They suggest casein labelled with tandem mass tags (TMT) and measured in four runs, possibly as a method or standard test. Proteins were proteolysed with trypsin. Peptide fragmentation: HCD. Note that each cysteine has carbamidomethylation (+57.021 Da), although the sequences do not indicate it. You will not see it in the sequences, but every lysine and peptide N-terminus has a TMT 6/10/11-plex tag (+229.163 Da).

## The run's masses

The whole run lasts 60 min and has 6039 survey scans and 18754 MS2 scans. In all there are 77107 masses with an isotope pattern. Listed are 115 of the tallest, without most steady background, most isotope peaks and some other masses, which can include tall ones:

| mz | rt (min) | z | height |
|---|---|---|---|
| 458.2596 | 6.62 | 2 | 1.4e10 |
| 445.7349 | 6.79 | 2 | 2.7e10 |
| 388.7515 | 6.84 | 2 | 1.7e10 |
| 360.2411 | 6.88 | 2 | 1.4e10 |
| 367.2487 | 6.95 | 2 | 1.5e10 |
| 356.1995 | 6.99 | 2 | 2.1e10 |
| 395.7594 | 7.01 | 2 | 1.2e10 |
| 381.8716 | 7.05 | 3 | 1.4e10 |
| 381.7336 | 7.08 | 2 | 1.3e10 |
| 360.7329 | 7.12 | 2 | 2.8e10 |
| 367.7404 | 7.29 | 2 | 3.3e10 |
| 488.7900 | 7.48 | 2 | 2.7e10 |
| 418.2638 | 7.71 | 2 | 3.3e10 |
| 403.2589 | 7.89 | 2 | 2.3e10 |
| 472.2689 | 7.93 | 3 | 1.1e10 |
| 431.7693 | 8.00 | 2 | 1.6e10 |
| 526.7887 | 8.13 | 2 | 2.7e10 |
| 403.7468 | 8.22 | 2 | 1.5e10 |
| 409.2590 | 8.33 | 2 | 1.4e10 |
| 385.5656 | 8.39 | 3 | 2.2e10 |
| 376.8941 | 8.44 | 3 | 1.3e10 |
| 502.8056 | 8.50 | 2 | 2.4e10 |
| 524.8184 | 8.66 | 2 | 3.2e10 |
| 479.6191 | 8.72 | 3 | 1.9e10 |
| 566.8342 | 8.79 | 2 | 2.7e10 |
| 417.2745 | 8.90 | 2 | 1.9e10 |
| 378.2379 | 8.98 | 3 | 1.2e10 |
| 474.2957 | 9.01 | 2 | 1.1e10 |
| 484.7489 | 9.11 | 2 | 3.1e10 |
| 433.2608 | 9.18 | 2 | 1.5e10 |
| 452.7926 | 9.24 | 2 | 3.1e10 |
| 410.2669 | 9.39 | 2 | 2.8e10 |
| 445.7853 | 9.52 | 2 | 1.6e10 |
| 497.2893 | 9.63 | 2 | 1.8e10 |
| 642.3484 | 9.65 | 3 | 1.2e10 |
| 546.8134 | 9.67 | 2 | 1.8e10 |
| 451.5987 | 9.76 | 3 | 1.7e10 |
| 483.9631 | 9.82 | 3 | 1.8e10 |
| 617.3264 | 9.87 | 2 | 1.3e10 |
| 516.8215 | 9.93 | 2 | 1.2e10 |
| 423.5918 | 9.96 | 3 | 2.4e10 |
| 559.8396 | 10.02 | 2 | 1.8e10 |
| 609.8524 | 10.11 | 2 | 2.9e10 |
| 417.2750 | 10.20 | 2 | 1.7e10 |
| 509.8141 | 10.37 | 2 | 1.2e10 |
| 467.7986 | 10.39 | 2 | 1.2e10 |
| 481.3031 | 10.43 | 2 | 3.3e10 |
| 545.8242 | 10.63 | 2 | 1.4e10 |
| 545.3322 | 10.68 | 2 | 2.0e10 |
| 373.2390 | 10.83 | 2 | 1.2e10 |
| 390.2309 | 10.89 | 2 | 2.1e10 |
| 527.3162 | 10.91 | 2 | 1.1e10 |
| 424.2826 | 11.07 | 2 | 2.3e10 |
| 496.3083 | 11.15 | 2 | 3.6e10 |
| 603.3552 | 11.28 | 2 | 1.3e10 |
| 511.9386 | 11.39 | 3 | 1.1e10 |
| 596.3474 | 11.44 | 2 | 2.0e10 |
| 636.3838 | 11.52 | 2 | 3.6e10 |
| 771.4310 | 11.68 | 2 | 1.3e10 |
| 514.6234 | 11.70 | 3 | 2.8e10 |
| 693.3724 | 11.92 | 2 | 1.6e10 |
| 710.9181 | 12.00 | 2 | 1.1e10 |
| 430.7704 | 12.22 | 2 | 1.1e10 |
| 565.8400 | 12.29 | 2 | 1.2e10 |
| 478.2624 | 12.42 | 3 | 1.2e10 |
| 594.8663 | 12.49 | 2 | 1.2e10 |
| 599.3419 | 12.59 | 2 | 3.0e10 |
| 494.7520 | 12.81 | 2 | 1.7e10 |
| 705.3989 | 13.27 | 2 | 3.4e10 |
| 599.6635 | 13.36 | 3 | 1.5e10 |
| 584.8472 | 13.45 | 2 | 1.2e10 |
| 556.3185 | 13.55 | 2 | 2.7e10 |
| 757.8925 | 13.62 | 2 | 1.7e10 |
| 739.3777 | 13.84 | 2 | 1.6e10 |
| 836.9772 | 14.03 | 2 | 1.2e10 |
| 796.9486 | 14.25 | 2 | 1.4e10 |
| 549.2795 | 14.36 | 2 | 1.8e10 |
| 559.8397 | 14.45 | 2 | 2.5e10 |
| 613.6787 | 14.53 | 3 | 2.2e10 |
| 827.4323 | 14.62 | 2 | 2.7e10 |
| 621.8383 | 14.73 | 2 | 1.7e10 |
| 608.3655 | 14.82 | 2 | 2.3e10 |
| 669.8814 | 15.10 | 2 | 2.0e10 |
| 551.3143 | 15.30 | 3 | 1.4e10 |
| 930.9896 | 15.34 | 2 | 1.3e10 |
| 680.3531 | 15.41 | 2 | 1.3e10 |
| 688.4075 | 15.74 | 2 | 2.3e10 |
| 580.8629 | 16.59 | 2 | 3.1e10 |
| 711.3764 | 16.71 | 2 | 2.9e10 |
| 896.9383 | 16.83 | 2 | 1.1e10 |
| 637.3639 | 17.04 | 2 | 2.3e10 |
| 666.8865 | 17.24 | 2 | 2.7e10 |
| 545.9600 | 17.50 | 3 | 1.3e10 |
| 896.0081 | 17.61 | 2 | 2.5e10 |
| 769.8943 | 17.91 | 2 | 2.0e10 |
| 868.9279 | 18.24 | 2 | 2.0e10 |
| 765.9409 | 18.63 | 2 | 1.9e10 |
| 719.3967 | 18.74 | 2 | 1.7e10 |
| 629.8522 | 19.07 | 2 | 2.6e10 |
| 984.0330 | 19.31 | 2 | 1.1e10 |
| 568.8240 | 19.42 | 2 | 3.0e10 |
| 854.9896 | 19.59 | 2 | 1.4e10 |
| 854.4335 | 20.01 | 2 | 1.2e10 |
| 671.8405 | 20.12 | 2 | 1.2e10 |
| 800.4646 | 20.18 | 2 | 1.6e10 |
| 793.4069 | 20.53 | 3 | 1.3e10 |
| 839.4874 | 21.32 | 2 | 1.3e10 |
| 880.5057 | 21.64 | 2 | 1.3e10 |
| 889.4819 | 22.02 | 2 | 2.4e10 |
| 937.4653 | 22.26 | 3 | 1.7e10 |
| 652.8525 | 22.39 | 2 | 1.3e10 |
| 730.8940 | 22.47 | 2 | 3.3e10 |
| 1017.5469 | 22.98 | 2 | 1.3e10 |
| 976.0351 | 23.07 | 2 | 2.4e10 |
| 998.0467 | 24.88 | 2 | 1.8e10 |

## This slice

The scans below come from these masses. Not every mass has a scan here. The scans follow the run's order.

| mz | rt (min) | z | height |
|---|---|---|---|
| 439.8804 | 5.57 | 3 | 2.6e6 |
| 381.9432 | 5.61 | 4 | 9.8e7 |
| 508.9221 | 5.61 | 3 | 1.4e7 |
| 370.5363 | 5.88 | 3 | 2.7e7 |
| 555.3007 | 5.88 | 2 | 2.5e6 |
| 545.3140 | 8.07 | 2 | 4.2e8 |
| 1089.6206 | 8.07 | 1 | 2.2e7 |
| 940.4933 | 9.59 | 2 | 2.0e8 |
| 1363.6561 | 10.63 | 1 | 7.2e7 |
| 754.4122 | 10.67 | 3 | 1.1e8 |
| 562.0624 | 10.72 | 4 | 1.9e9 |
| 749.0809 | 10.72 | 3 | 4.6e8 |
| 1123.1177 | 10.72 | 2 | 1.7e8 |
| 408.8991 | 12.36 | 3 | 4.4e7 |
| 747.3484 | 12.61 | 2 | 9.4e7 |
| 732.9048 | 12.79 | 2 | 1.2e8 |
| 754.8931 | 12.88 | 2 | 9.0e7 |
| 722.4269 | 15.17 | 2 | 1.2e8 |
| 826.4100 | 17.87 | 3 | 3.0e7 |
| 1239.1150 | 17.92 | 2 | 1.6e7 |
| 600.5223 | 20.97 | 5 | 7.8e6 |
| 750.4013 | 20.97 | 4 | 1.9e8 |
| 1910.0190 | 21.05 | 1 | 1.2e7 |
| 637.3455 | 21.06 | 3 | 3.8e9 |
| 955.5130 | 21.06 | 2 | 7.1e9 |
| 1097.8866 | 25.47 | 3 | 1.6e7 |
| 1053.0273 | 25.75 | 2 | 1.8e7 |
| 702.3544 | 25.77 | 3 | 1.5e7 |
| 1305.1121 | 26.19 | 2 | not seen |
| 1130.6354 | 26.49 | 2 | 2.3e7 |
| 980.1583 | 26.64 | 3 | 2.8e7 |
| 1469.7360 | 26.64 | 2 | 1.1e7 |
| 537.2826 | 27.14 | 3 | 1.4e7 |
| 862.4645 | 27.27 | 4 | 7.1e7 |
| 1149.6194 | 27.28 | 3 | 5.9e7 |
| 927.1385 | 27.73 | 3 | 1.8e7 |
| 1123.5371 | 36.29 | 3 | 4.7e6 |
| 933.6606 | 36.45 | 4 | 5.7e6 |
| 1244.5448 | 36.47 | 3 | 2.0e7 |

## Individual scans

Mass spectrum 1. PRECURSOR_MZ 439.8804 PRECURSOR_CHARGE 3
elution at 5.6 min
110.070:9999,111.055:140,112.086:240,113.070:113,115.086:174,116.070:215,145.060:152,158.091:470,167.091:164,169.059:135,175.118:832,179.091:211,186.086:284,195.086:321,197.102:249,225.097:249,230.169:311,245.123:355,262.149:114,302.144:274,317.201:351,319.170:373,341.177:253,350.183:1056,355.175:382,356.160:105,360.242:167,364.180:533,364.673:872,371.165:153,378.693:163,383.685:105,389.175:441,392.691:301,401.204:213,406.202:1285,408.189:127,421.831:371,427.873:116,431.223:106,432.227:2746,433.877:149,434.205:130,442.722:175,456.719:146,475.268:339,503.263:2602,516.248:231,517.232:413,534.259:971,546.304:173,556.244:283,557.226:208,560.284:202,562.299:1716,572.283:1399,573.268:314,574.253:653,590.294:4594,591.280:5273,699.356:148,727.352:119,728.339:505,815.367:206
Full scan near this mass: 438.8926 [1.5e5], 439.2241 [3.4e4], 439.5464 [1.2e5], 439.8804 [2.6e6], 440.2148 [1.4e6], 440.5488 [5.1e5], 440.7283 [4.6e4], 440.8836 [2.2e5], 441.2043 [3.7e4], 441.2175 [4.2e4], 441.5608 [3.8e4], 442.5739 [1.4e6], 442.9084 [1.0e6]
Ions assigned: {"H immonium": 110.070, "y6": 591.280, "b4": 590.294, "b2": 432.227, "b3": 503.263, "a4": 562.299, "b4-H2O": 572.283, "y4": 406.202, "y5": 534.259, "y7^2": 364.673, "y1": 175.118, "y6-NH3": 574.253, "b5^2": 364.180, "y7": 728.339, "y1-NH3": 158.091, "y4-NH3": 389.175, "y5-NH3": 517.232, "b5-H2O^2": 355.175, "y3": 319.170, "y2-NH3": 245.123, "b1": 317.201, "a3": 475.268, "internal HG": 195.086, "y6-H2O": 573.268, "tag ion": 230.169, "b6^2": 392.691, "internal GQ": 186.086, "y3-NH3": 302.144, "internal SH": 225.097, "internal SH-CO": 197.102, "R-NH3 immonium": 112.086, "y5-H2O": 516.248, "y8": 815.367, "internal HG-CO": 167.091, "internal SG": 145.060, "prec-H2O^3": 433.877, "a5": 699.356, "b7^2": 456.719, "prec-NH3^3": 434.205, "y8^2": 408.189, "b5": 727.352, "y2": 262.149, "y7-NH3^2": 356.160, "b6-H2O^2": 383.685}
Candidates, best first:
  SDASHGQSGSR (firm, 99%)

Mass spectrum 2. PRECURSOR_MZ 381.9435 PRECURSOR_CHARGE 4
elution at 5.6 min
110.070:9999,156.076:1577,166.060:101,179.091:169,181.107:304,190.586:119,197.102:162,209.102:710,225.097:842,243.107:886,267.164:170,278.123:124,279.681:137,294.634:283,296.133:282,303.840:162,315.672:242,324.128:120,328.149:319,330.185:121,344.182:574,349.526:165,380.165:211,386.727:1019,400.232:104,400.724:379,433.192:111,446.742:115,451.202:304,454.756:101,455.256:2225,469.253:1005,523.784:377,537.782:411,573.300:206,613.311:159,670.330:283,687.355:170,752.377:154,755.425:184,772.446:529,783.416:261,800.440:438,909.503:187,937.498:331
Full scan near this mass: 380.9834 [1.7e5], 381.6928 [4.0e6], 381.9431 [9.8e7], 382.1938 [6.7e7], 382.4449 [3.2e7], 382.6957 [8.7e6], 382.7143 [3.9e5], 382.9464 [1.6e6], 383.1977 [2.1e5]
Ions assigned: {"H immonium": 110.070, "y1": 156.076, "b6^2": 469.253, "y2": 243.107, "y2-H2O": 225.097, "internal HA": 209.102, "b4^2": 344.182, "a5": 772.446, "b5": 800.440, "b7^2": 537.782, "b5^2": 400.724, "b6": 937.498, "y4": 451.202, "internal HA-CO": 181.107, "y5^2": 294.634, "b4-NH3": 670.330, "internal AHS": 296.133, "b5-NH3": 783.416, "b3^2": 315.672, "y3": 380.165, "b8^2": 573.300, "a6": 909.503, "b4": 687.355, "b3-NH3": 613.311, "internal AHS-H2O": 278.123, "y3^2": 190.586, "y4-H2O": 433.192}
Candidates, best first:
  ERDGLHHAHSH (firm, 99%)

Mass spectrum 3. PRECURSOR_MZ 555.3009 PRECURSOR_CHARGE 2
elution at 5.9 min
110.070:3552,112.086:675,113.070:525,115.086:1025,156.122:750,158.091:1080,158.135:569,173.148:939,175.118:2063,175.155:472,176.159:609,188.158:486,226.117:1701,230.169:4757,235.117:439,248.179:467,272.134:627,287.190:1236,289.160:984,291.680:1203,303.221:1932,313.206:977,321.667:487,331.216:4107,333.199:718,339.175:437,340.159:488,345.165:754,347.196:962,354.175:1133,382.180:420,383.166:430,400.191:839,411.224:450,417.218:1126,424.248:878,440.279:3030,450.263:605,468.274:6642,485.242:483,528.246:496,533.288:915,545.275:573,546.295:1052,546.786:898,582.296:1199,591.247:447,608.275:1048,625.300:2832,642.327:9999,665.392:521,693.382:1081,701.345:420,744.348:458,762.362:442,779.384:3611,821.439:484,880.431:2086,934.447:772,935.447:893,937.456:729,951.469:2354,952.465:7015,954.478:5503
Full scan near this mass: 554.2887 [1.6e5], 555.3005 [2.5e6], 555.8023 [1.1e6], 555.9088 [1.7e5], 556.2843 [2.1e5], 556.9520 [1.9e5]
Ions assigned: {"y6": 642.327, "b2": 468.274, "tag ion": 230.169, "b1": 331.216, "y7": 779.384, "H immonium": 110.070, "a2": 440.279, "y6-NH3": 625.300, "y1": 175.118, "a1": 303.221, "internal PQ": 226.117, "internal PQQ": 354.175, "y4": 417.218, "b4": 693.382, "y1-NH3": 158.091, "prec-H2O^2": 546.295, "y3": 289.160, "b4^2": 347.196, "prec-NH3^2": 546.786, "y4-NH3": 400.191, "R-NH3 immonium": 112.086, "y3-NH3": 272.134, "b2-H2O": 450.263, "y5": 545.275, "a4": 665.392, "y5-NH3": 528.246, "y6^2": 321.667, "b5": 821.439, "b5^2": 411.224, "y7-NH3": 762.362, "internal HP": 235.117}
Candidates, best first:
  THPQQGGR (firm, 99%)

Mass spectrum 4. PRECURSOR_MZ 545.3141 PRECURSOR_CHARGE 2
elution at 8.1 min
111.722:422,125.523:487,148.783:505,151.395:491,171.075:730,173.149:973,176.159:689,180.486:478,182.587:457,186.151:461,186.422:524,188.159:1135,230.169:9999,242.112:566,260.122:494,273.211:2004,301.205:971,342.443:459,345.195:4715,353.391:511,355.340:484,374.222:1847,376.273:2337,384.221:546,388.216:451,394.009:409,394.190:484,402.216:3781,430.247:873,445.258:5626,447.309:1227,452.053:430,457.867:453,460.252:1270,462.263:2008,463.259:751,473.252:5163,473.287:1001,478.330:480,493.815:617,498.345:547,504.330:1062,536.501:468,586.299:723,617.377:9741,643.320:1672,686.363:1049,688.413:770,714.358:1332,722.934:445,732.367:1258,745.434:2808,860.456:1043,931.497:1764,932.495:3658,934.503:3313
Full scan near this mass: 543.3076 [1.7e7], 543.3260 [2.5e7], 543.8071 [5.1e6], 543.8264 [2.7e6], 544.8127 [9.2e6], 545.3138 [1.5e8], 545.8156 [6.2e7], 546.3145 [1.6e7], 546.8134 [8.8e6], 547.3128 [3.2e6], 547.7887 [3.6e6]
Ions assigned: {"tag ion": 230.169, "b1": 345.195, "b2": 402.216, "y6": 745.434, "y1": 376.273, "a2": 374.222, "b5": 643.320, "b6": 714.358, "y2": 447.309, "y3": 504.330, "a6": 686.363, "y5": 688.413, "b4": 586.299, "internal GSP": 242.112}
Candidates, best first:
  DGSPGAK (good, 95%)

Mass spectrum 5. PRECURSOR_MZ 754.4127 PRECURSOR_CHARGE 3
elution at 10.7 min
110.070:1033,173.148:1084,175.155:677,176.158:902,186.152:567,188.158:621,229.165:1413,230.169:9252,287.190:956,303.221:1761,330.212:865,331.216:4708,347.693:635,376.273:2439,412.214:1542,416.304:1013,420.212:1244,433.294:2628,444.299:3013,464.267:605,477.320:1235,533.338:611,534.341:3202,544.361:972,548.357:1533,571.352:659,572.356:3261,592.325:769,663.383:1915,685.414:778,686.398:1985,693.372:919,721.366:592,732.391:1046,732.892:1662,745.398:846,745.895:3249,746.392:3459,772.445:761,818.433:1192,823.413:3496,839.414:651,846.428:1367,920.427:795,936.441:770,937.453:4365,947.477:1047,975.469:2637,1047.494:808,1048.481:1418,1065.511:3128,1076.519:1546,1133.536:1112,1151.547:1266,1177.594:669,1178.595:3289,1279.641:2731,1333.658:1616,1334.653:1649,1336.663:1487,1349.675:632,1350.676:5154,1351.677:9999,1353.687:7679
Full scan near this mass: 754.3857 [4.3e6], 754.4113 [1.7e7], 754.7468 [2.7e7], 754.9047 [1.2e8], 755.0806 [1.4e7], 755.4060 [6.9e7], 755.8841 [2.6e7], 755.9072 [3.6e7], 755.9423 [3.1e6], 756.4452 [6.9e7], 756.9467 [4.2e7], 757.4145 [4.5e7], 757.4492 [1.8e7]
Ions assigned: {"tag ion": 230.169, "b6": 823.413, "y1": 376.273, "b6^2": 412.214, "y3": 548.357, "y2": 477.320, "H immonium": 110.070, "b1": 287.190, "b12^2": 745.398, "y4": 685.414, "y5": 772.445, "b5^2": 347.693}
Candidates, best first:
  GQHAAEIQP(+15.99)LAQSHATK (speculative, 30%)

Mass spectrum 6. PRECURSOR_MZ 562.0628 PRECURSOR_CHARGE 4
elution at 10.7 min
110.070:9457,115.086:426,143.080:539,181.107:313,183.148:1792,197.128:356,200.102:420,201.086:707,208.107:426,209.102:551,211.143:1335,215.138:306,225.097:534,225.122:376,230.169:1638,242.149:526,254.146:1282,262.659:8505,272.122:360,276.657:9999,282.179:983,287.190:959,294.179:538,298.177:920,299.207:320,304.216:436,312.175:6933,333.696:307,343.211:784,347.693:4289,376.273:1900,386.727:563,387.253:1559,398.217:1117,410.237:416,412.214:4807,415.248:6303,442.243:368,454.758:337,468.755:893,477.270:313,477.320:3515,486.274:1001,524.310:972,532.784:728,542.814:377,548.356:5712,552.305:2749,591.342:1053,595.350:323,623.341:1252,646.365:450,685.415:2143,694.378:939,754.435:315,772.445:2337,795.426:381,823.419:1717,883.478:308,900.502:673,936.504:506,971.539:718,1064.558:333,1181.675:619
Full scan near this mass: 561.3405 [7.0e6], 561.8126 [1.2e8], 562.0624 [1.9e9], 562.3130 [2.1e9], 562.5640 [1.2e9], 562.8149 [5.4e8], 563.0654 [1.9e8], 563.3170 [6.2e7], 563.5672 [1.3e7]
Ions assigned: {"b3^2": 276.657, "H immonium": 110.070, "b4^2": 312.175, "b2": 415.248, "y3": 548.356, "b6^2": 412.214, "b5^2": 347.693, "y2": 477.320, "b3": 552.305, "y5": 772.445, "y4": 685.415, "y1": 376.273, "internal PL-CO": 183.148, "b6": 823.419, "tag ion": 230.169, "a2": 387.253, "internal PL": 211.143, "b4": 623.341, "b2-NH3": 398.217, "y9^2": 591.342, "y7^2": 486.274, "internal PLA": 282.179, "a3": 524.310, "b1": 287.190, "b5": 694.378, "b7^2": 468.755, "y4^2": 343.211, "b8^2": 532.784, "y7": 971.539, "internal AE": 201.086, "y6": 900.502, "y9": 1181.675, "y5^2": 386.727, "internal HA": 209.102, "internal AA": 143.080, "internal SH": 225.097, "internal IQ": 242.149, "b7": 936.504, "y10-H2O^2": 646.365, "internal AA-CO": 115.086, "internal AQ": 200.102, "internal QPLA": 410.237, "a6": 795.426, "y8^2": 542.814, "y6-NH3^2": 442.243, "internal AAE": 272.122, "b8": 1064.558, "a4": 595.350, "y5-H2O": 754.435, "internal HA-CO": 181.107, "y7-H2O^2": 477.270, "y6-NH3": 883.478}
Candidates, best first:
  GQHAAEIQPLAQSHATK (firm, 99%)

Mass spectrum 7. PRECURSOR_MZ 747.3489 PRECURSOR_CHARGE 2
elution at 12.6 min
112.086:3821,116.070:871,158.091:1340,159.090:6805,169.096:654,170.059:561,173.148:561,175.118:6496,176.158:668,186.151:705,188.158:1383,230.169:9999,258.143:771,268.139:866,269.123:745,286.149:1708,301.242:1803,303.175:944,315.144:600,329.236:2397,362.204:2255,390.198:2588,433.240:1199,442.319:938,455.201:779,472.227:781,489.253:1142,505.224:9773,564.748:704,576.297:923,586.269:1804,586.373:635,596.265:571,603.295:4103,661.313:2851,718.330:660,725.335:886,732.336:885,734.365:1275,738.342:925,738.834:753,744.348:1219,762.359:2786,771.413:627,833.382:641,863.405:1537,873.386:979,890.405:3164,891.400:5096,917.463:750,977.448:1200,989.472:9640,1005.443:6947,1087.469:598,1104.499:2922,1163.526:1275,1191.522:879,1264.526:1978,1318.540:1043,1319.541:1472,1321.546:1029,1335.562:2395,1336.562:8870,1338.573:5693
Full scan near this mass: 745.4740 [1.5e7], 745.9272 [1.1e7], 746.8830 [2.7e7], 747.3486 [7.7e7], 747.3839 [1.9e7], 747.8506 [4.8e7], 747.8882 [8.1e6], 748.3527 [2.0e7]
Ions assigned: {"tag ion": 230.169, "b2": 505.224, "y8": 989.472, "b7": 1005.443, "W immonium": 159.090, "y1": 175.118, "b6": 891.400, "y4": 603.295, "R-NH3 immonium": 112.086, "y7": 890.405, "y9": 1104.499, "b4": 661.313, "b5": 762.359, "b1": 390.198, "a1": 362.204, "y4-NH3": 586.269, "y2-NH3": 286.149, "a6": 863.405, "y1-NH3": 158.091, "a5": 734.365, "a8": 1163.526, "b5-H2O": 744.348, "a7": 977.448, "y3": 489.253, "b6-H2O": 873.386, "y2": 303.175, "prec-H2O^2": 738.342, "a3": 576.297, "y5": 732.336, "b8": 1191.522, "y3-NH3": 472.227, "internal VGT": 258.143, "prec-NH3^2": 738.834, "y6": 833.382, "internal WQ": 315.144, "y9-NH3": 1087.469}
Candidates, best first:
  CDVGTENWQR (firm, 99%)

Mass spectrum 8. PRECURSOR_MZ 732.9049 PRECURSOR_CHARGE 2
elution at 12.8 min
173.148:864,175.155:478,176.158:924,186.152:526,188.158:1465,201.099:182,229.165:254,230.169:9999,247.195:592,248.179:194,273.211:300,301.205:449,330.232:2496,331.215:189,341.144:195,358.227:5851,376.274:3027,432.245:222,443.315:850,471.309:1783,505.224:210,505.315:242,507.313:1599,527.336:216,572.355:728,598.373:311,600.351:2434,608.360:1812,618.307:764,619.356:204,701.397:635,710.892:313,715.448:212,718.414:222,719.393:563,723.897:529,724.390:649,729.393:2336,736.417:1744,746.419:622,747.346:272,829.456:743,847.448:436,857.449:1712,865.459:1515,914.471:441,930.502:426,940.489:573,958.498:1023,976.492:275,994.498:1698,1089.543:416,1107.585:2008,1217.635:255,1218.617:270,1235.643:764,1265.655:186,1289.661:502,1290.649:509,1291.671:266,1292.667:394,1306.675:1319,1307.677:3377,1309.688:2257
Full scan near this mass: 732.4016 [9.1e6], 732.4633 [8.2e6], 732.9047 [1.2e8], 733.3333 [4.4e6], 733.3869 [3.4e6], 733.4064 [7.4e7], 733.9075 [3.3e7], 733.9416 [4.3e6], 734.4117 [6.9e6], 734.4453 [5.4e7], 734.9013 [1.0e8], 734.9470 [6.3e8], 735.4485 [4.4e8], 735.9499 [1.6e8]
Ions assigned: {"tag ion": 230.169, "b1": 358.227, "y1": 376.274, "a1": 330.232, "b3": 600.351, "b4": 729.393, "y7": 1107.585, "y3": 608.360, "b2": 471.309, "y4": 736.417, "b5": 857.449, "y6": 994.498, "y2": 507.313, "y5": 865.459, "b6": 958.498, "a2": 443.315, "a5": 829.456, "a3": 572.355, "prec-NH3^2": 724.390, "a4": 701.397, "b6-H2O": 940.489, "y4-NH3": 719.393, "prec-H2O^2": 723.897, "y5-H2O": 847.448, "a6": 930.502, "b7": 1089.543, "y6-H2O": 976.492}
Candidates, best first:
  QIEEQTMK (firm, 99%)

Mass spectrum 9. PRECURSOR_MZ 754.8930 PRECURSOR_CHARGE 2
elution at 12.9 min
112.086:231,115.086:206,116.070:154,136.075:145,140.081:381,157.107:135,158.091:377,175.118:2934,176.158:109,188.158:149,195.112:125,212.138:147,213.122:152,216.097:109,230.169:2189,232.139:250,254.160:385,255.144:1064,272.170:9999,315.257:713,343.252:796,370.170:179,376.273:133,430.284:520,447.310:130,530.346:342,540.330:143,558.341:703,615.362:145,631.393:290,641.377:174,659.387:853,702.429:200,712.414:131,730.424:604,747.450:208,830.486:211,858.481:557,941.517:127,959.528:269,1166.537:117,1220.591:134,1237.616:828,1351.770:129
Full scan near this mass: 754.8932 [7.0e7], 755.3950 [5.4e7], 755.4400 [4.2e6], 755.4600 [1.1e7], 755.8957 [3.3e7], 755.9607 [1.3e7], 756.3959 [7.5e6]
Ions assigned: {"y2": 272.170, "y1": 175.118, "tag ion": 230.169, "y2-NH3": 255.144, "b4": 659.387, "b9": 1237.616, "b1": 343.252, "a1": 315.257, "b3": 558.341, "b5": 730.424, "b6": 858.481, "b2": 430.284, "y2-H2O": 254.160, "y1-NH3": 158.091, "a3": 530.346, "a4": 631.393, "b7": 959.528, "R-NH3 immonium": 112.086, "a6": 830.486, "a5": 702.429, "y3-NH3": 370.170, "b4-H2O": 641.377, "Y immonium": 136.075, "b3-H2O": 540.330, "y1-H2O": 157.107, "b9-NH3": 1220.591, "b5-H2O": 712.414, "b7-H2O": 941.517, "y10": 1166.537, "internal SQ": 216.097}
Candidates, best first:
  ISQTAQTYDPR (firm, 99%)

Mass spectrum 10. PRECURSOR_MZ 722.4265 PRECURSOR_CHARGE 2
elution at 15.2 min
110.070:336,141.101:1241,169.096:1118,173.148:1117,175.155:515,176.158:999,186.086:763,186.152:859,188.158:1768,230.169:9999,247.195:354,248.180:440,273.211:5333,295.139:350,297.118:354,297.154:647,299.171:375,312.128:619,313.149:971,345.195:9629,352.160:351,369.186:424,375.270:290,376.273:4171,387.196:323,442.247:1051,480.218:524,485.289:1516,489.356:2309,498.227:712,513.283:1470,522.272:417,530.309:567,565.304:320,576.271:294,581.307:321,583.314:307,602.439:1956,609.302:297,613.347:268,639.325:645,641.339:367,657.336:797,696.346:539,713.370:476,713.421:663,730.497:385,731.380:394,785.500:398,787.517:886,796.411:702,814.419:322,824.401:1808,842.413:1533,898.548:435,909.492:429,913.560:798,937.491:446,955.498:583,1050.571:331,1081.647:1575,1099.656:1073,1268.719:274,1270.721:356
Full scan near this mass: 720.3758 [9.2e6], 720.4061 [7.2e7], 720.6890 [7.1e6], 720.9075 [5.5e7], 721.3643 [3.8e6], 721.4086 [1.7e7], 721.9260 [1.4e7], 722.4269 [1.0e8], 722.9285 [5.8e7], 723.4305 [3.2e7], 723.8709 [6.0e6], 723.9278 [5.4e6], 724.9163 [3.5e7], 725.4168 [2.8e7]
Ions assigned: none
Candidates, best first: none found

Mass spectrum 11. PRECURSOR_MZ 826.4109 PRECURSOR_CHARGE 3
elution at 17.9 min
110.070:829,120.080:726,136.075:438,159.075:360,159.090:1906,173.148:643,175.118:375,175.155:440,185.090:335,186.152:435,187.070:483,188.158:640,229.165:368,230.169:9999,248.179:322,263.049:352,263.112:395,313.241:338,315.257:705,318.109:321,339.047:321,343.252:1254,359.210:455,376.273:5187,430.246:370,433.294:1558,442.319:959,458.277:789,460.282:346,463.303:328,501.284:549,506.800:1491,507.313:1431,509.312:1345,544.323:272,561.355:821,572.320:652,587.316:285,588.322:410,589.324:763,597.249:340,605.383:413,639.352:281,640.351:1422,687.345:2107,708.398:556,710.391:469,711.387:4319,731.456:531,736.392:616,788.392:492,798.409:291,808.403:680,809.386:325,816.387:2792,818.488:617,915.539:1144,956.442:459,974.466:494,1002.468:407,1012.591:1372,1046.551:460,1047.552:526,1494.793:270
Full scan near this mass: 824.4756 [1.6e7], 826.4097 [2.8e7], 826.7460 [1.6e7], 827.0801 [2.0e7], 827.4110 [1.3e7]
Ions assigned: {"tag ion": 230.169, "y1": 376.273, "b6": 816.387, "b5": 687.345, "W immonium": 159.090, "y2": 433.294, "y8^2": 506.800, "y8": 1012.591, "y7": 915.539, "y3": 561.355, "y7^2": 458.277, "b4": 572.320, "y6": 818.488, "b3": 501.284, "y5": 731.456, "a7": 974.466, "a6": 788.392, "b1": 359.210, "b7": 1002.468, "b2": 430.246, "y3-NH3": 544.323}
Candidates, best first:
  EAAADEWTTCTPPSGLQGK (firm, 99%)

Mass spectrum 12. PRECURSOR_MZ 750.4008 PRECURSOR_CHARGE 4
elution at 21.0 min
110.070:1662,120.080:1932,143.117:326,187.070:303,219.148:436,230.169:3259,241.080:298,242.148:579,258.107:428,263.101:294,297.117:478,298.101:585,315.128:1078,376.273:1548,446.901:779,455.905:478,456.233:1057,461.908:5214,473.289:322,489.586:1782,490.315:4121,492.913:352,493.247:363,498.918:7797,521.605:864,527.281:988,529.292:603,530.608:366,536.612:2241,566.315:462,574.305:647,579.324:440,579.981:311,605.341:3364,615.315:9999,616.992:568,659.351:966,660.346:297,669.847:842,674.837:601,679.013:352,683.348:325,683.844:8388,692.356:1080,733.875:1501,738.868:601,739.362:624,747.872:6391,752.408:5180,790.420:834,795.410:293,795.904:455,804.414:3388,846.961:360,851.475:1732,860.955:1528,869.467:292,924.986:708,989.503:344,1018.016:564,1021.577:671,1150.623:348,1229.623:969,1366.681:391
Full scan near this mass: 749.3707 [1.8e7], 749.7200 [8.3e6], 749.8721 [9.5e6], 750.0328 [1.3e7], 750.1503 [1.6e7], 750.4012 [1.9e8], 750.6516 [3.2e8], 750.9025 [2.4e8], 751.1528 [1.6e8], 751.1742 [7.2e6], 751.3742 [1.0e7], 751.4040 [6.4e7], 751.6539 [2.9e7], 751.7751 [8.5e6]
Ions assigned: {"b9^2": 615.315, "b10^2": 683.844, "b11^3": 498.918, "b11^2": 747.872, "y4": 752.408, "y2": 490.315, "b12^2": 804.414, "y3": 605.341, "tag ion": 230.169, "b12^3": 536.612, "F immonium": 120.080, "y5": 851.475, "H immonium": 110.070, "y1": 376.273, "b13^2": 860.955, "internal QEG": 315.128, "b10^3": 456.233, "b9": 1229.623, "b4": 659.351, "b14^2": 924.986, "y7": 1021.577, "b13^3": 574.305, "b11-NH3^2": 739.362, "b7^2": 529.292, "b10-H2O^2": 674.837, "b11-H2O^2": 738.868, "internal QL": 242.148, "b14^3": 616.992, "b16^2": 1018.016, "internal QEG-H2O": 297.117, "b12-NH3^2": 795.904, "internal QE": 258.107, "b10": 1366.681, "b16^3": 679.013, "y8": 1150.623, "b15^2": 989.503, "y2-NH3": 473.289, "internal EG": 187.070, "internal FD": 263.101, "b12-H2O^2": 795.410}
Candidates, best first:
  SNIDRLEGDHQLLQEGLVFDNK (firm, 99%)

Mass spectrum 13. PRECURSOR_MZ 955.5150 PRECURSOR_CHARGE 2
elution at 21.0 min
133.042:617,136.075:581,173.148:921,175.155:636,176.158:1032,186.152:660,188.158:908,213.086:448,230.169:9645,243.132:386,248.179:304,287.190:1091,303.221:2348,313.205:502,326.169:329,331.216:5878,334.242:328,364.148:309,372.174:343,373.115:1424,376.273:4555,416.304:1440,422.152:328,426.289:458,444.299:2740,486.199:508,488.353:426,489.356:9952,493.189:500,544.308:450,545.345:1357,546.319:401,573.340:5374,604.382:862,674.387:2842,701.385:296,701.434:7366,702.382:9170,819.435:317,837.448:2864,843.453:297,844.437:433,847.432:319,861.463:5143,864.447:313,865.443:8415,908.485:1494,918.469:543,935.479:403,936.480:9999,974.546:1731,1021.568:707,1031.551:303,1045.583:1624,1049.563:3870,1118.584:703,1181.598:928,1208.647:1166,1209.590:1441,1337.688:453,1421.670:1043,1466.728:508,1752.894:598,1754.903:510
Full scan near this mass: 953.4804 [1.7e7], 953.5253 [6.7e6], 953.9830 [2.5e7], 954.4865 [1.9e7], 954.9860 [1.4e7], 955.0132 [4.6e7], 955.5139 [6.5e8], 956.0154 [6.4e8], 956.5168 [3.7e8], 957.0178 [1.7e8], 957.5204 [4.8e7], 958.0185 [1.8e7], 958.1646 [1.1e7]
Ions assigned: {"b6": 936.480, "y2": 489.356, "tag ion": 230.169, "b4": 702.382, "b5": 865.443, "y4": 701.434, "b1": 331.216, "b3": 573.340, "y5": 861.463, "y1": 376.273, "b7": 1049.563, "a5": 837.448, "a4": 674.387, "b2": 444.299, "a1": 303.221, "y6": 974.546, "y7": 1045.583, "a6": 908.485, "b8": 1209.590, "a2": 416.304, "internal CPD": 373.115, "a3": 545.345, "y8": 1208.647, "b10": 1421.670, "a8": 1181.598, "y3": 604.382, "a7": 1021.568, "C(cam) immonium": 133.042, "Y immonium": 136.075, "b6-H2O": 918.469, "internal ICPD": 486.199, "y10": 1466.728, "internal EEYA": 493.189, "b2-H2O": 426.289, "y9": 1337.688, "internal PD": 213.086, "y5-NH3": 844.437, "internal IE": 243.132, "internal IEE": 372.174, "internal PDL": 326.169, "internal EEY": 422.152, "b5-H2O": 847.432, "internal EYA": 364.148, "b7-H2O": 1031.551, "y5-H2O": 843.453}
Candidates, best first:
  TIEEYAICPDLK (firm, 99%)

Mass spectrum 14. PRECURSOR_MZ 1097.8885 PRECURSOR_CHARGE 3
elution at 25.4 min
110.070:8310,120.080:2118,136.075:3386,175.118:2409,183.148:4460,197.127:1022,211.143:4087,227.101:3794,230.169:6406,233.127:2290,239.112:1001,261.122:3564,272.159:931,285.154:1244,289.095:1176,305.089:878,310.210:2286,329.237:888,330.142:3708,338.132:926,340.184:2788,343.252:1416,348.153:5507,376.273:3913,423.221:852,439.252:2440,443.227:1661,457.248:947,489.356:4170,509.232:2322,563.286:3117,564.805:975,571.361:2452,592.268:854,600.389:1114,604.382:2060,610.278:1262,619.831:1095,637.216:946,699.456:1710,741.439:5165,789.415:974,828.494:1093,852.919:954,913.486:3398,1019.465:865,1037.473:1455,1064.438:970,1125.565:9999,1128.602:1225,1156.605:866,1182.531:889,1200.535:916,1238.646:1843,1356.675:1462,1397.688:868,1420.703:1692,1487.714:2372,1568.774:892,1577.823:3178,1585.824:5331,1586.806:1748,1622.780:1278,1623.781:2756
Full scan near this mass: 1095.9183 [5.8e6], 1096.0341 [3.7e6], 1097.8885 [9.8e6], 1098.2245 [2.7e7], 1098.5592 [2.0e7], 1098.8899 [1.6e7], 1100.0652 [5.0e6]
Ions assigned: {"H immonium": 110.070, "tag ion": 230.169, "Y immonium": 136.075, "y1": 175.118, "y16": 1487.714, "F immonium": 120.080, "b5": 699.456, "b11": 1420.703, "y15": 1356.675, "internal AGVG": 285.154, "b9": 1128.602, "b4": 600.389, "b6": 828.494, "b13^2": 852.919, "internal TGL": 272.159, "y17-H2O": 1568.774, "b1": 329.237, "y13": 1156.605}
Candidates, best first:
  VTGLVEGNEYEFHVMAENAAGVGPASGISR selected as M+1 (good, 90%)

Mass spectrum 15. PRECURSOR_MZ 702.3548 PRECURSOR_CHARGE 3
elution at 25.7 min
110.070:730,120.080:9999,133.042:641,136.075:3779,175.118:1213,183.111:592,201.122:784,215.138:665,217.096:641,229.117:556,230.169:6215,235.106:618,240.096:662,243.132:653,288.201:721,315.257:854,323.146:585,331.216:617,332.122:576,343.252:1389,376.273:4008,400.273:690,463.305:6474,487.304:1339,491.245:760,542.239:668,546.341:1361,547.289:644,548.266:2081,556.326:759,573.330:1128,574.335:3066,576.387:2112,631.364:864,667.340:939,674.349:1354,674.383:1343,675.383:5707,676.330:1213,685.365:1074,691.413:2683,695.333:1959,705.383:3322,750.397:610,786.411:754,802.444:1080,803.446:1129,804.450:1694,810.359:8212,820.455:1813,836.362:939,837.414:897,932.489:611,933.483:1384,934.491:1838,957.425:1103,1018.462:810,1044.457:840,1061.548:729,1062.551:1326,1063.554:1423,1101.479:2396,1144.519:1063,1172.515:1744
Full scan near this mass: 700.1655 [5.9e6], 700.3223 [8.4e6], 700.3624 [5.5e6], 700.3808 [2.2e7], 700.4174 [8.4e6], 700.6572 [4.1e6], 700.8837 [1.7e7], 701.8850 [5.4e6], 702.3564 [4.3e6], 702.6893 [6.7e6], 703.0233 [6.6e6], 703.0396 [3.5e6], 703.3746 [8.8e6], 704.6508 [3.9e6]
Ions assigned: {"F immonium": 120.080, "b5": 810.359, "y2": 463.305, "tag ion": 230.169, "y1": 376.273, "y4": 691.413, "b8": 1101.479, "y3": 576.387, "b3": 548.266, "b4": 695.333, "y5": 820.455, "b9": 1172.515, "y4-NH3": 674.383, "b6": 957.425, "y5-H2O": 802.444, "a9": 1144.519, "a4": 667.340, "b7": 1044.457, "internal IS": 201.122, "b2": 491.245, "internal LE-CO": 215.138, "internal LE": 243.132, "C(cam) immonium": 133.042, "internal FS-H2O": 217.096, "internal FS": 235.106, "b1": 331.216, "internal IS-H2O": 183.111, "internal DI": 229.117}
Candidates, best first:
  TCGFDFSGALEDISK (firm, 99%)

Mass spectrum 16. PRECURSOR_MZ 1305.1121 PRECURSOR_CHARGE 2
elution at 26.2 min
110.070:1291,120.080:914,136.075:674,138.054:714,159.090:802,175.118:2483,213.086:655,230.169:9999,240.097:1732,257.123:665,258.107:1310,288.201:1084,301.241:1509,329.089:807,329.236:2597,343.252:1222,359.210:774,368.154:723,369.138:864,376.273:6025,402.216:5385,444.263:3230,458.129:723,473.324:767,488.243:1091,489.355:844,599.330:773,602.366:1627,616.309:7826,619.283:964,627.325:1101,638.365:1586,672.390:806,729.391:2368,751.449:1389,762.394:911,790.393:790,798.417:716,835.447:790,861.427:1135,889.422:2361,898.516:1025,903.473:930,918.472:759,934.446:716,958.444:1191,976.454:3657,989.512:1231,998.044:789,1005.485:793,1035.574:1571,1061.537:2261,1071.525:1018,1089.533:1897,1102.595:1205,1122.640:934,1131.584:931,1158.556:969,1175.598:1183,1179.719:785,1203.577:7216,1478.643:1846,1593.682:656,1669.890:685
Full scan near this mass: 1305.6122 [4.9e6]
Ions assigned: {"tag ion": 230.169, "b2": 402.216, "y1": 175.118, "y12": 1478.643, "b4": 627.325, "y4": 488.243, "y5": 619.283, "b8": 1131.584, "b6": 903.473, "a5": 762.394, "W immonium": 159.090, "b5": 790.393, "a4": 599.330, "Y immonium": 136.075, "y13": 1593.682}
Candidates, best first:
  GDPQYLLDSNTWIEEMPSER (good, 90%)

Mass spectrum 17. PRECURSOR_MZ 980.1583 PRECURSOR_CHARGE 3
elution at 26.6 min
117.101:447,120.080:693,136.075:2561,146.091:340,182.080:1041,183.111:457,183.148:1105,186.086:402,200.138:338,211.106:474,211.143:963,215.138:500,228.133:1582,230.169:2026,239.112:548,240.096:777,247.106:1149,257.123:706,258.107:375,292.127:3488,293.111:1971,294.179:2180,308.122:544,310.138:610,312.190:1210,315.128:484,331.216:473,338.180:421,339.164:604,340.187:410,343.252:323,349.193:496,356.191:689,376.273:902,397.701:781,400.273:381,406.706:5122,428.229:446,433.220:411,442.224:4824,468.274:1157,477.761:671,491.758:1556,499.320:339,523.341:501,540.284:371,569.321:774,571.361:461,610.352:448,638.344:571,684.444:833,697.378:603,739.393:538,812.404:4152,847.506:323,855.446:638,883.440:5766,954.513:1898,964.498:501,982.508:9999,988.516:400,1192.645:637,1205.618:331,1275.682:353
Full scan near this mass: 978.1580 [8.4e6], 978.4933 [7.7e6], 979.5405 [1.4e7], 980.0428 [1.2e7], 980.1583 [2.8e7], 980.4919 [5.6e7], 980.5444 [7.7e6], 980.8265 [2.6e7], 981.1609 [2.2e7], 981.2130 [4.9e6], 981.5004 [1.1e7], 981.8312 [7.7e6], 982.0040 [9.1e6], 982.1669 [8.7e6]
Ions assigned: {"b7": 982.508, "b6": 883.440, "b5^2": 406.706, "b6^2": 442.224, "b5": 812.404, "y2-H2O": 292.127, "Y immonium": 136.075, "internal PLT-H2O": 294.179, "tag ion": 230.169, "y2-NH3": 293.111, "a7": 954.513, "internal VQ": 228.133, "b7^2": 491.758, "internal PLT": 312.190, "b2": 468.274, "internal PL-CO": 183.148, "y1": 182.080, "internal PL": 211.143, "b5-H2O^2": 397.701, "internal QE-H2O": 240.096, "b3": 569.321, "internal QQ": 257.123, "F immonium": 120.080, "internal VQQ": 356.191, "a6": 855.446, "b9": 1192.645, "y2": 310.138, "b4": 697.378, "b10-H2O^2": 638.344, "internal HT": 239.112, "internal SGY": 308.122, "b7-H2O": 964.498, "internal LT": 215.138, "b4^2": 349.193, "internal QDA": 315.128, "b1": 331.216, "internal PLTLGQ": 610.352, "b6-H2O^2": 433.220, "b4-H2O^2": 340.187, "internal GQ": 186.086, "internal QE": 258.107, "b8^2": 540.284, "b10-H2O": 1275.682, "internal VQ-CO": 200.138}
Candidates, best first:
  THTQDAVPLTLGQEFSGYVQQVQY (good, 90%)

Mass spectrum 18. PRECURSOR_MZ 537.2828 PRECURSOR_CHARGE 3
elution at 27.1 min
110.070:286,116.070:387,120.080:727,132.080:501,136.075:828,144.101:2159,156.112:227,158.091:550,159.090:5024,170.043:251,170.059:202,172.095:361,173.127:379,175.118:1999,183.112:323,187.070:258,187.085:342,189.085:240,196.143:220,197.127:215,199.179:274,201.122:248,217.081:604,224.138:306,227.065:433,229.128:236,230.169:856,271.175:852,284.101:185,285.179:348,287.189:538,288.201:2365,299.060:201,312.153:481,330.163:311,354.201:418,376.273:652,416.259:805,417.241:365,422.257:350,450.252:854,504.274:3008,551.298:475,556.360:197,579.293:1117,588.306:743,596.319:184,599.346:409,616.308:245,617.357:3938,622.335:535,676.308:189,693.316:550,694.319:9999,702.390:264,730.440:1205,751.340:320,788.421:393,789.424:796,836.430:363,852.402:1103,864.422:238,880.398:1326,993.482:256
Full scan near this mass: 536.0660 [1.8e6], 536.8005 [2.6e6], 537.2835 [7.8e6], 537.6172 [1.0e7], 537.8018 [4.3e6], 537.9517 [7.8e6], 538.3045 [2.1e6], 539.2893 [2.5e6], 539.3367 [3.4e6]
Ions assigned: {"b4": 694.319, "W immonium": 159.090, "y5": 617.357, "y4": 504.274, "y2": 288.201, "y1": 175.118, "b5": 880.398, "y6": 730.440, "b3": 579.293, "a5": 852.402, "tag ion": 230.169, "b2": 450.252, "y2-NH3": 271.175, "Y immonium": 136.075, "internal SE": 217.081, "y1-NH3": 158.091, "b1": 287.189, "internal LSE-H2O": 312.153, "a3": 551.298, "y5-H2O": 599.346, "internal LS-CO": 173.127, "y3": 417.241, "a2": 422.257, "internal LS-H2O": 183.112, "internal LSE": 330.163, "b6": 993.482, "internal LS": 201.122, "internal SE-CO": 189.085, "b4-H2O": 676.308}
Candidates, best first:
  GYEDWLLSEIR (firm, 99%)

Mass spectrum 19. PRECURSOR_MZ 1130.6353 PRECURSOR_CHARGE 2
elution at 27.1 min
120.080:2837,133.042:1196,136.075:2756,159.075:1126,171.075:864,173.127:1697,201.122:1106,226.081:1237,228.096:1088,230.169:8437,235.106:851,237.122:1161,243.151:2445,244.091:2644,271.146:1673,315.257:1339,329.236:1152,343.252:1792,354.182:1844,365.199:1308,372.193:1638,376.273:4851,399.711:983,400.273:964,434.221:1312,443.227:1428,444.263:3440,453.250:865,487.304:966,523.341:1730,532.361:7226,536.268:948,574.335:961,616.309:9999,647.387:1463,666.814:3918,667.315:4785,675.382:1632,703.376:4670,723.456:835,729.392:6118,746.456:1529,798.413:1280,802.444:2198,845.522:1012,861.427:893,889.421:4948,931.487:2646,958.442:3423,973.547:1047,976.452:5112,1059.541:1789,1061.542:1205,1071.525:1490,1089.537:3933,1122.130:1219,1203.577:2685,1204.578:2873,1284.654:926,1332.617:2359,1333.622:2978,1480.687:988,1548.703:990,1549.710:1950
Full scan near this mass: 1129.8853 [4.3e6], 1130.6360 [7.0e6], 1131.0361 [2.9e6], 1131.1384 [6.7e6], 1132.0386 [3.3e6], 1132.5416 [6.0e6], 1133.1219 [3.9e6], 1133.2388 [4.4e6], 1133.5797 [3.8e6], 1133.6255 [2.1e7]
Ions assigned: none
Candidates, best first: no peptide assigned

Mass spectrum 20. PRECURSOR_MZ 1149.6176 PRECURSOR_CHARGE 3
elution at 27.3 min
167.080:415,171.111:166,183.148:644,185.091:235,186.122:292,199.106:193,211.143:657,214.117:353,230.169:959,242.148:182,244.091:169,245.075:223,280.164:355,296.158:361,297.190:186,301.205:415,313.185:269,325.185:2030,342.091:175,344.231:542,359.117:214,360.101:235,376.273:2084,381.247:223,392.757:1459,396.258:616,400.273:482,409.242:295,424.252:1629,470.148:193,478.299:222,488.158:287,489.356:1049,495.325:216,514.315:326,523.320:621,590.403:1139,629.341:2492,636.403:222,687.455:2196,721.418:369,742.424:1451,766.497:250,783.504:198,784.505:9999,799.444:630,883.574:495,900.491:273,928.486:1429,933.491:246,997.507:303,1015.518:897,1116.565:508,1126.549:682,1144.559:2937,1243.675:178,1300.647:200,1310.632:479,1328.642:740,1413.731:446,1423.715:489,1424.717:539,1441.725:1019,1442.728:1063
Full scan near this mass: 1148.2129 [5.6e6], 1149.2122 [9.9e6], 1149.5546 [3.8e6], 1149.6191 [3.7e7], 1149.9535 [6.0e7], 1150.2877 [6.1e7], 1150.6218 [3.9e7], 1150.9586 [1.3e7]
Ions assigned: {"y5": 784.505, "b9": 1144.559, "b4": 629.341, "y4": 687.455, "y1": 376.273, "internal PLN": 325.185, "internal PLNV": 424.252, "y5^2": 392.757, "b5": 742.424, "b7": 928.486, "y3": 590.403, "b12 M+1": 1442.728, "y2": 489.356, "b12": 1441.725, "tag ion": 230.169, "b8": 1015.518, "b11": 1328.642, "b9-H2O": 1126.549, "internal LP": 211.143, "internal LP-CO": 183.148, "b6": 799.444, "internal PLNVV": 523.320, "y4^2": 344.231, "b12-H2O M+1": 1424.717, "a9": 1116.565, "y6": 883.574, "b12-H2O": 1423.715, "b2": 400.273, "b11-H2O": 1310.632, "a12": 1413.731, "internal PS-H2O": 167.080, "b1": 301.205, "internal PPT": 296.158, "internal VN": 214.117, "b3": 514.315, "b8-H2O": 997.507, "internal PPTI": 409.242, "internal VN-CO": 186.122, "internal QDDE": 488.158, "a7": 900.491, "internal NVV": 313.185, "y5-H2O": 766.497, "internal DDE": 360.101, "internal PS": 185.091, "internal DE": 245.075, "internal PLNVVI": 636.403, "internal QDD": 359.117, "a11": 1300.647, "internal PT": 199.106, "internal IQ": 242.148, "internal DDE-H2O": 342.091, "internal QD": 244.091, "internal IG": 171.111}
Candidates, best first:
  AVNDIGESEPSLPLNVVIQDDEVPPTIK (firm, 99%)

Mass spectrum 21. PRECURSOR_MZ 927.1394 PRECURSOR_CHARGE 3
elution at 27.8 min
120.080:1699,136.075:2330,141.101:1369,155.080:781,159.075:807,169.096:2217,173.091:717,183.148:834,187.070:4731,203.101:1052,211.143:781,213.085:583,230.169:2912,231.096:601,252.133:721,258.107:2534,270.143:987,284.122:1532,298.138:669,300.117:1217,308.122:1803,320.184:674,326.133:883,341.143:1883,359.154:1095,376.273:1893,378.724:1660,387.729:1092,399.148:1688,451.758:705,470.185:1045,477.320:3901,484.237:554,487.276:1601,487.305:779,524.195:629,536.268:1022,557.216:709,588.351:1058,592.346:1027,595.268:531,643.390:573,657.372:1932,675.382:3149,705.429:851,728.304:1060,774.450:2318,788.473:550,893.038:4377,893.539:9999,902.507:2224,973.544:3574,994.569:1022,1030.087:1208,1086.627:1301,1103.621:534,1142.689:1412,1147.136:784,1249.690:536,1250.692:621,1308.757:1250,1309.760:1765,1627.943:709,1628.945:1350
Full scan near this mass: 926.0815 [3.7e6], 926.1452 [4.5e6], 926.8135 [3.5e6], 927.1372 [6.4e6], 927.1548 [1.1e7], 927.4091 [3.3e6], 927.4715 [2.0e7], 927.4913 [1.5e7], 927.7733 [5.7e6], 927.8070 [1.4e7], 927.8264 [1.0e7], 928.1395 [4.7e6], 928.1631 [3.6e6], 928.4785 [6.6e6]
Ions assigned: {"b8": 973.544, "b5": 675.382, "tag ion": 230.169, "Y immonium": 136.075, "b6": 774.450, "b7": 902.507, "b5-H2O": 657.372, "F immonium": 120.080, "internal PADD": 399.148, "internal PAD": 284.122, "b9": 1086.627, "b4": 588.351, "y5": 536.268, "internal PAT": 270.143, "b3": 487.305, "internal PAT-H2O": 252.133, "b10 M+1": 1250.692, "b10": 1249.690}
Candidates, best first:
  GSITSVQAIYVPADDLTDPAPATTF (good, 90%)

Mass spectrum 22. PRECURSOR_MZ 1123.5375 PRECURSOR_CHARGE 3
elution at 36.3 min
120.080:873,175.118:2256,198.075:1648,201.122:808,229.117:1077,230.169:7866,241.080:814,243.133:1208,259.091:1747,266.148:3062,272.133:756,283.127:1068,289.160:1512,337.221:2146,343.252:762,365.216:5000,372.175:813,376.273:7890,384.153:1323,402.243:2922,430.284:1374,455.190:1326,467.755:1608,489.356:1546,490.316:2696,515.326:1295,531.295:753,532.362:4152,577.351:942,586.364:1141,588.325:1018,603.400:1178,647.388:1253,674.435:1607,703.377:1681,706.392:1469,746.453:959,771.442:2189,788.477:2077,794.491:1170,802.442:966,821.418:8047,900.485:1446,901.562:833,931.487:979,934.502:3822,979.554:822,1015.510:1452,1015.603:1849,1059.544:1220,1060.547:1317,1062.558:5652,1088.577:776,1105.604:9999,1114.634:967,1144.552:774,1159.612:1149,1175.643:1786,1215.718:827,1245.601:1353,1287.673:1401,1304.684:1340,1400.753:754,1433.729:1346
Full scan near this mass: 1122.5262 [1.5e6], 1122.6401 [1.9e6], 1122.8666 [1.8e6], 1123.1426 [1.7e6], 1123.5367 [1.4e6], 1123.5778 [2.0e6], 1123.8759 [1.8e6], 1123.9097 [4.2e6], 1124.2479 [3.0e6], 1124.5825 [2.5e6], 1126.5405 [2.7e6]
Ions assigned: {"b5": 821.418, "tag ion": 230.169, "b7": 1062.558, "b6": 934.502, "y3": 402.243, "y1": 175.118, "y7": 771.442, "b8": 1175.643, "y2": 289.160, "b4": 706.392, "y9": 1015.510, "y8": 900.485, "b2": 430.284, "y11": 1245.601, "b10": 1433.729, "b9": 1304.684, "y4": 515.326, "y5": 586.364, "b3": 577.351, "F immonium": 120.080, "internal LEE": 372.175, "y10": 1144.552, "y2-NH3": 272.133}
Candidates, best first:
  SLFEDIQLEEVEAEEMTEDEGQAILNR selected as M+2 (firm, 98%)

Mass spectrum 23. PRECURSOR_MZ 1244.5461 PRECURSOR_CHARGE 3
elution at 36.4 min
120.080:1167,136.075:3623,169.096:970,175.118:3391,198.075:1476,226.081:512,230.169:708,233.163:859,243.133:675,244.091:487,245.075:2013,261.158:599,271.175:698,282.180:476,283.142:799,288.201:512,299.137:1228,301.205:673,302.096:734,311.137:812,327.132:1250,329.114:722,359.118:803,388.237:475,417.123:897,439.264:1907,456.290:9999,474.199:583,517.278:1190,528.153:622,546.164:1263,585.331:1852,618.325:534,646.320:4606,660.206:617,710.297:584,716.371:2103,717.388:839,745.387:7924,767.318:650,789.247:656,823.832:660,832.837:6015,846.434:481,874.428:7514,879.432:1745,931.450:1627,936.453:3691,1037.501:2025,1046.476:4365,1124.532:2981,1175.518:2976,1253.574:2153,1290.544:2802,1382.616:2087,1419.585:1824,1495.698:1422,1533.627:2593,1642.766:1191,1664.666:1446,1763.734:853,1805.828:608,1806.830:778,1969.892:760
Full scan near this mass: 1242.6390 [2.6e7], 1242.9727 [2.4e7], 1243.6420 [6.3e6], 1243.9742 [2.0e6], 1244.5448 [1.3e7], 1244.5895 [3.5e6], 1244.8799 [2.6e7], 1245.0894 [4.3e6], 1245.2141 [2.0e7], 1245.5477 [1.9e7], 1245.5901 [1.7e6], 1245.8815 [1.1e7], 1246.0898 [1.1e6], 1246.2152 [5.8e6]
Ions assigned: {"y4": 456.290, "b5": 745.387, "b6": 874.428, "b4": 646.320, "b8": 1046.476, "y8": 936.453, "Y immonium": 136.075, "y1": 175.118, "y10": 1124.532, "b9": 1175.518, "b10": 1290.544, "b12": 1533.627, "y11": 1253.574, "y6": 716.371, "y12": 1382.616, "y9": 1037.501, "internal DE": 245.075, "y4-NH3": 439.264, "y5": 585.331, "b11": 1419.585, "y7": 879.432, "b7": 931.450, "b13": 1664.666, "y13": 1495.698, "internal YY": 327.132, "internal YY-CO": 299.137, "y14": 1642.766, "b3": 517.278, "F immonium": 120.080, "internal PA": 169.096, "internal GDED": 417.123, "internal FL-CO": 233.163, "b14": 1763.734, "a5": 717.388, "internal YF": 311.137, "internal DEN": 359.118, "internal YF-CO": 283.142, "y15 M+1": 1806.830, "internal EGD": 302.096, "tag ion": 230.169, "y2-NH3": 271.175, "internal LE": 243.133, "b1": 301.205, "y15": 1805.828, "internal FL": 261.158, "internal YYF": 474.199, "a4": 618.325, "internal EN-H2O": 226.081, "y2": 288.201, "internal EN": 244.091, "a6": 846.434, "internal PAL": 282.180, "b2": 388.237}
Candidates, best first:
  ASEEVEGDEDENMVYYFLEESTGYMEPALR (firm, 99%)

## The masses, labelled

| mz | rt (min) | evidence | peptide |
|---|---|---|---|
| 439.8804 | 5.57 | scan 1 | SDASHGQSGSR |
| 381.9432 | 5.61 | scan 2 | ERDGLHHAHSH |
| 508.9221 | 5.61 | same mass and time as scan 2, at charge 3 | ERDGLHHAHSH |
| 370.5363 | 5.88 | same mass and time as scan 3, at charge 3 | THPQQGGR |
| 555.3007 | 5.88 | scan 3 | THPQQGGR |
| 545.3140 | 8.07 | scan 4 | DGSPGAK |
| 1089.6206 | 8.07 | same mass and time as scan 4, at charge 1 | DGSPGAK |
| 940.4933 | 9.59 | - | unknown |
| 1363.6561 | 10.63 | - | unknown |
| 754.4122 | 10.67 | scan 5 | GQHAAEIQP(+15.99)LAQSHATK (only a guess) |
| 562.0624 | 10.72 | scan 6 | GQHAAEIQPLAQSHATK |
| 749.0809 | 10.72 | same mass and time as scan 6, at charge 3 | GQHAAEIQPLAQSHATK |
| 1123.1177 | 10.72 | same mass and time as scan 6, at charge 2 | GQHAAEIQPLAQSHATK |
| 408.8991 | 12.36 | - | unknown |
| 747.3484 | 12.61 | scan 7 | CDVGTENWQR |
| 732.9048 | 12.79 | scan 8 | QIEEQTMK |
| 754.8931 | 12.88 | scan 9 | ISQTAQTYDPR |
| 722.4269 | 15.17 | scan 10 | unknown |
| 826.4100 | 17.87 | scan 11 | EAAADEWTTCTPPSGLQGK |
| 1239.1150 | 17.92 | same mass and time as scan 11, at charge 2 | EAAADEWTTCTPPSGLQGK |
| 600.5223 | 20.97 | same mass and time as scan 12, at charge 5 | SNIDRLEGDHQLLQEGLVFDNK |
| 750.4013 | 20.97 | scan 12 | SNIDRLEGDHQLLQEGLVFDNK |
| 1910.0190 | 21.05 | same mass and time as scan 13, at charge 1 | TIEEYAICPDLK |
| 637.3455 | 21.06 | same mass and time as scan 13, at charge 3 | TIEEYAICPDLK |
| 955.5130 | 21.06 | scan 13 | TIEEYAICPDLK |
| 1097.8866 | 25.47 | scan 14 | VTGLVEGNEYEFHVMAENAAGVGPASGISR selected as M+1 |
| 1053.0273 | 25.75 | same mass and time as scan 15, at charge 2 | TCGFDFSGALEDISK |
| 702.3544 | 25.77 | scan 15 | TCGFDFSGALEDISK |
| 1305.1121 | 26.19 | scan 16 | GDPQYLLDSNTWIEEMPSER |
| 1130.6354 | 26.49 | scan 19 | unknown |
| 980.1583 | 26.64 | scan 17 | THTQDAVPLTLGQEFSGYVQQVQY |
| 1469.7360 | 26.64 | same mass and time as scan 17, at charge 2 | THTQDAVPLTLGQEFSGYVQQVQY |
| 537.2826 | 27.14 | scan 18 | GYEDWLLSEIR |
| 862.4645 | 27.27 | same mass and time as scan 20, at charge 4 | AVNDIGESEPSLPLNVVIQDDEVPPTIK |
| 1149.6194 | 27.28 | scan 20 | AVNDIGESEPSLPLNVVIQDDEVPPTIK |
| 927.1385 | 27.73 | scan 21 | GSITSVQAIYVPADDLTDPAPATTF |
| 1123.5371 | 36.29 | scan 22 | SLFEDIQLEEVEAEEMTEDEGQAILNR selected as M+2 |
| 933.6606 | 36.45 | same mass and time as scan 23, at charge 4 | ASEEVEGDEDENMVYYFLEESTGYMEPALR |
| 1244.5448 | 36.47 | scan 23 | ASEEVEGDEDENMVYYFLEESTGYMEPALR |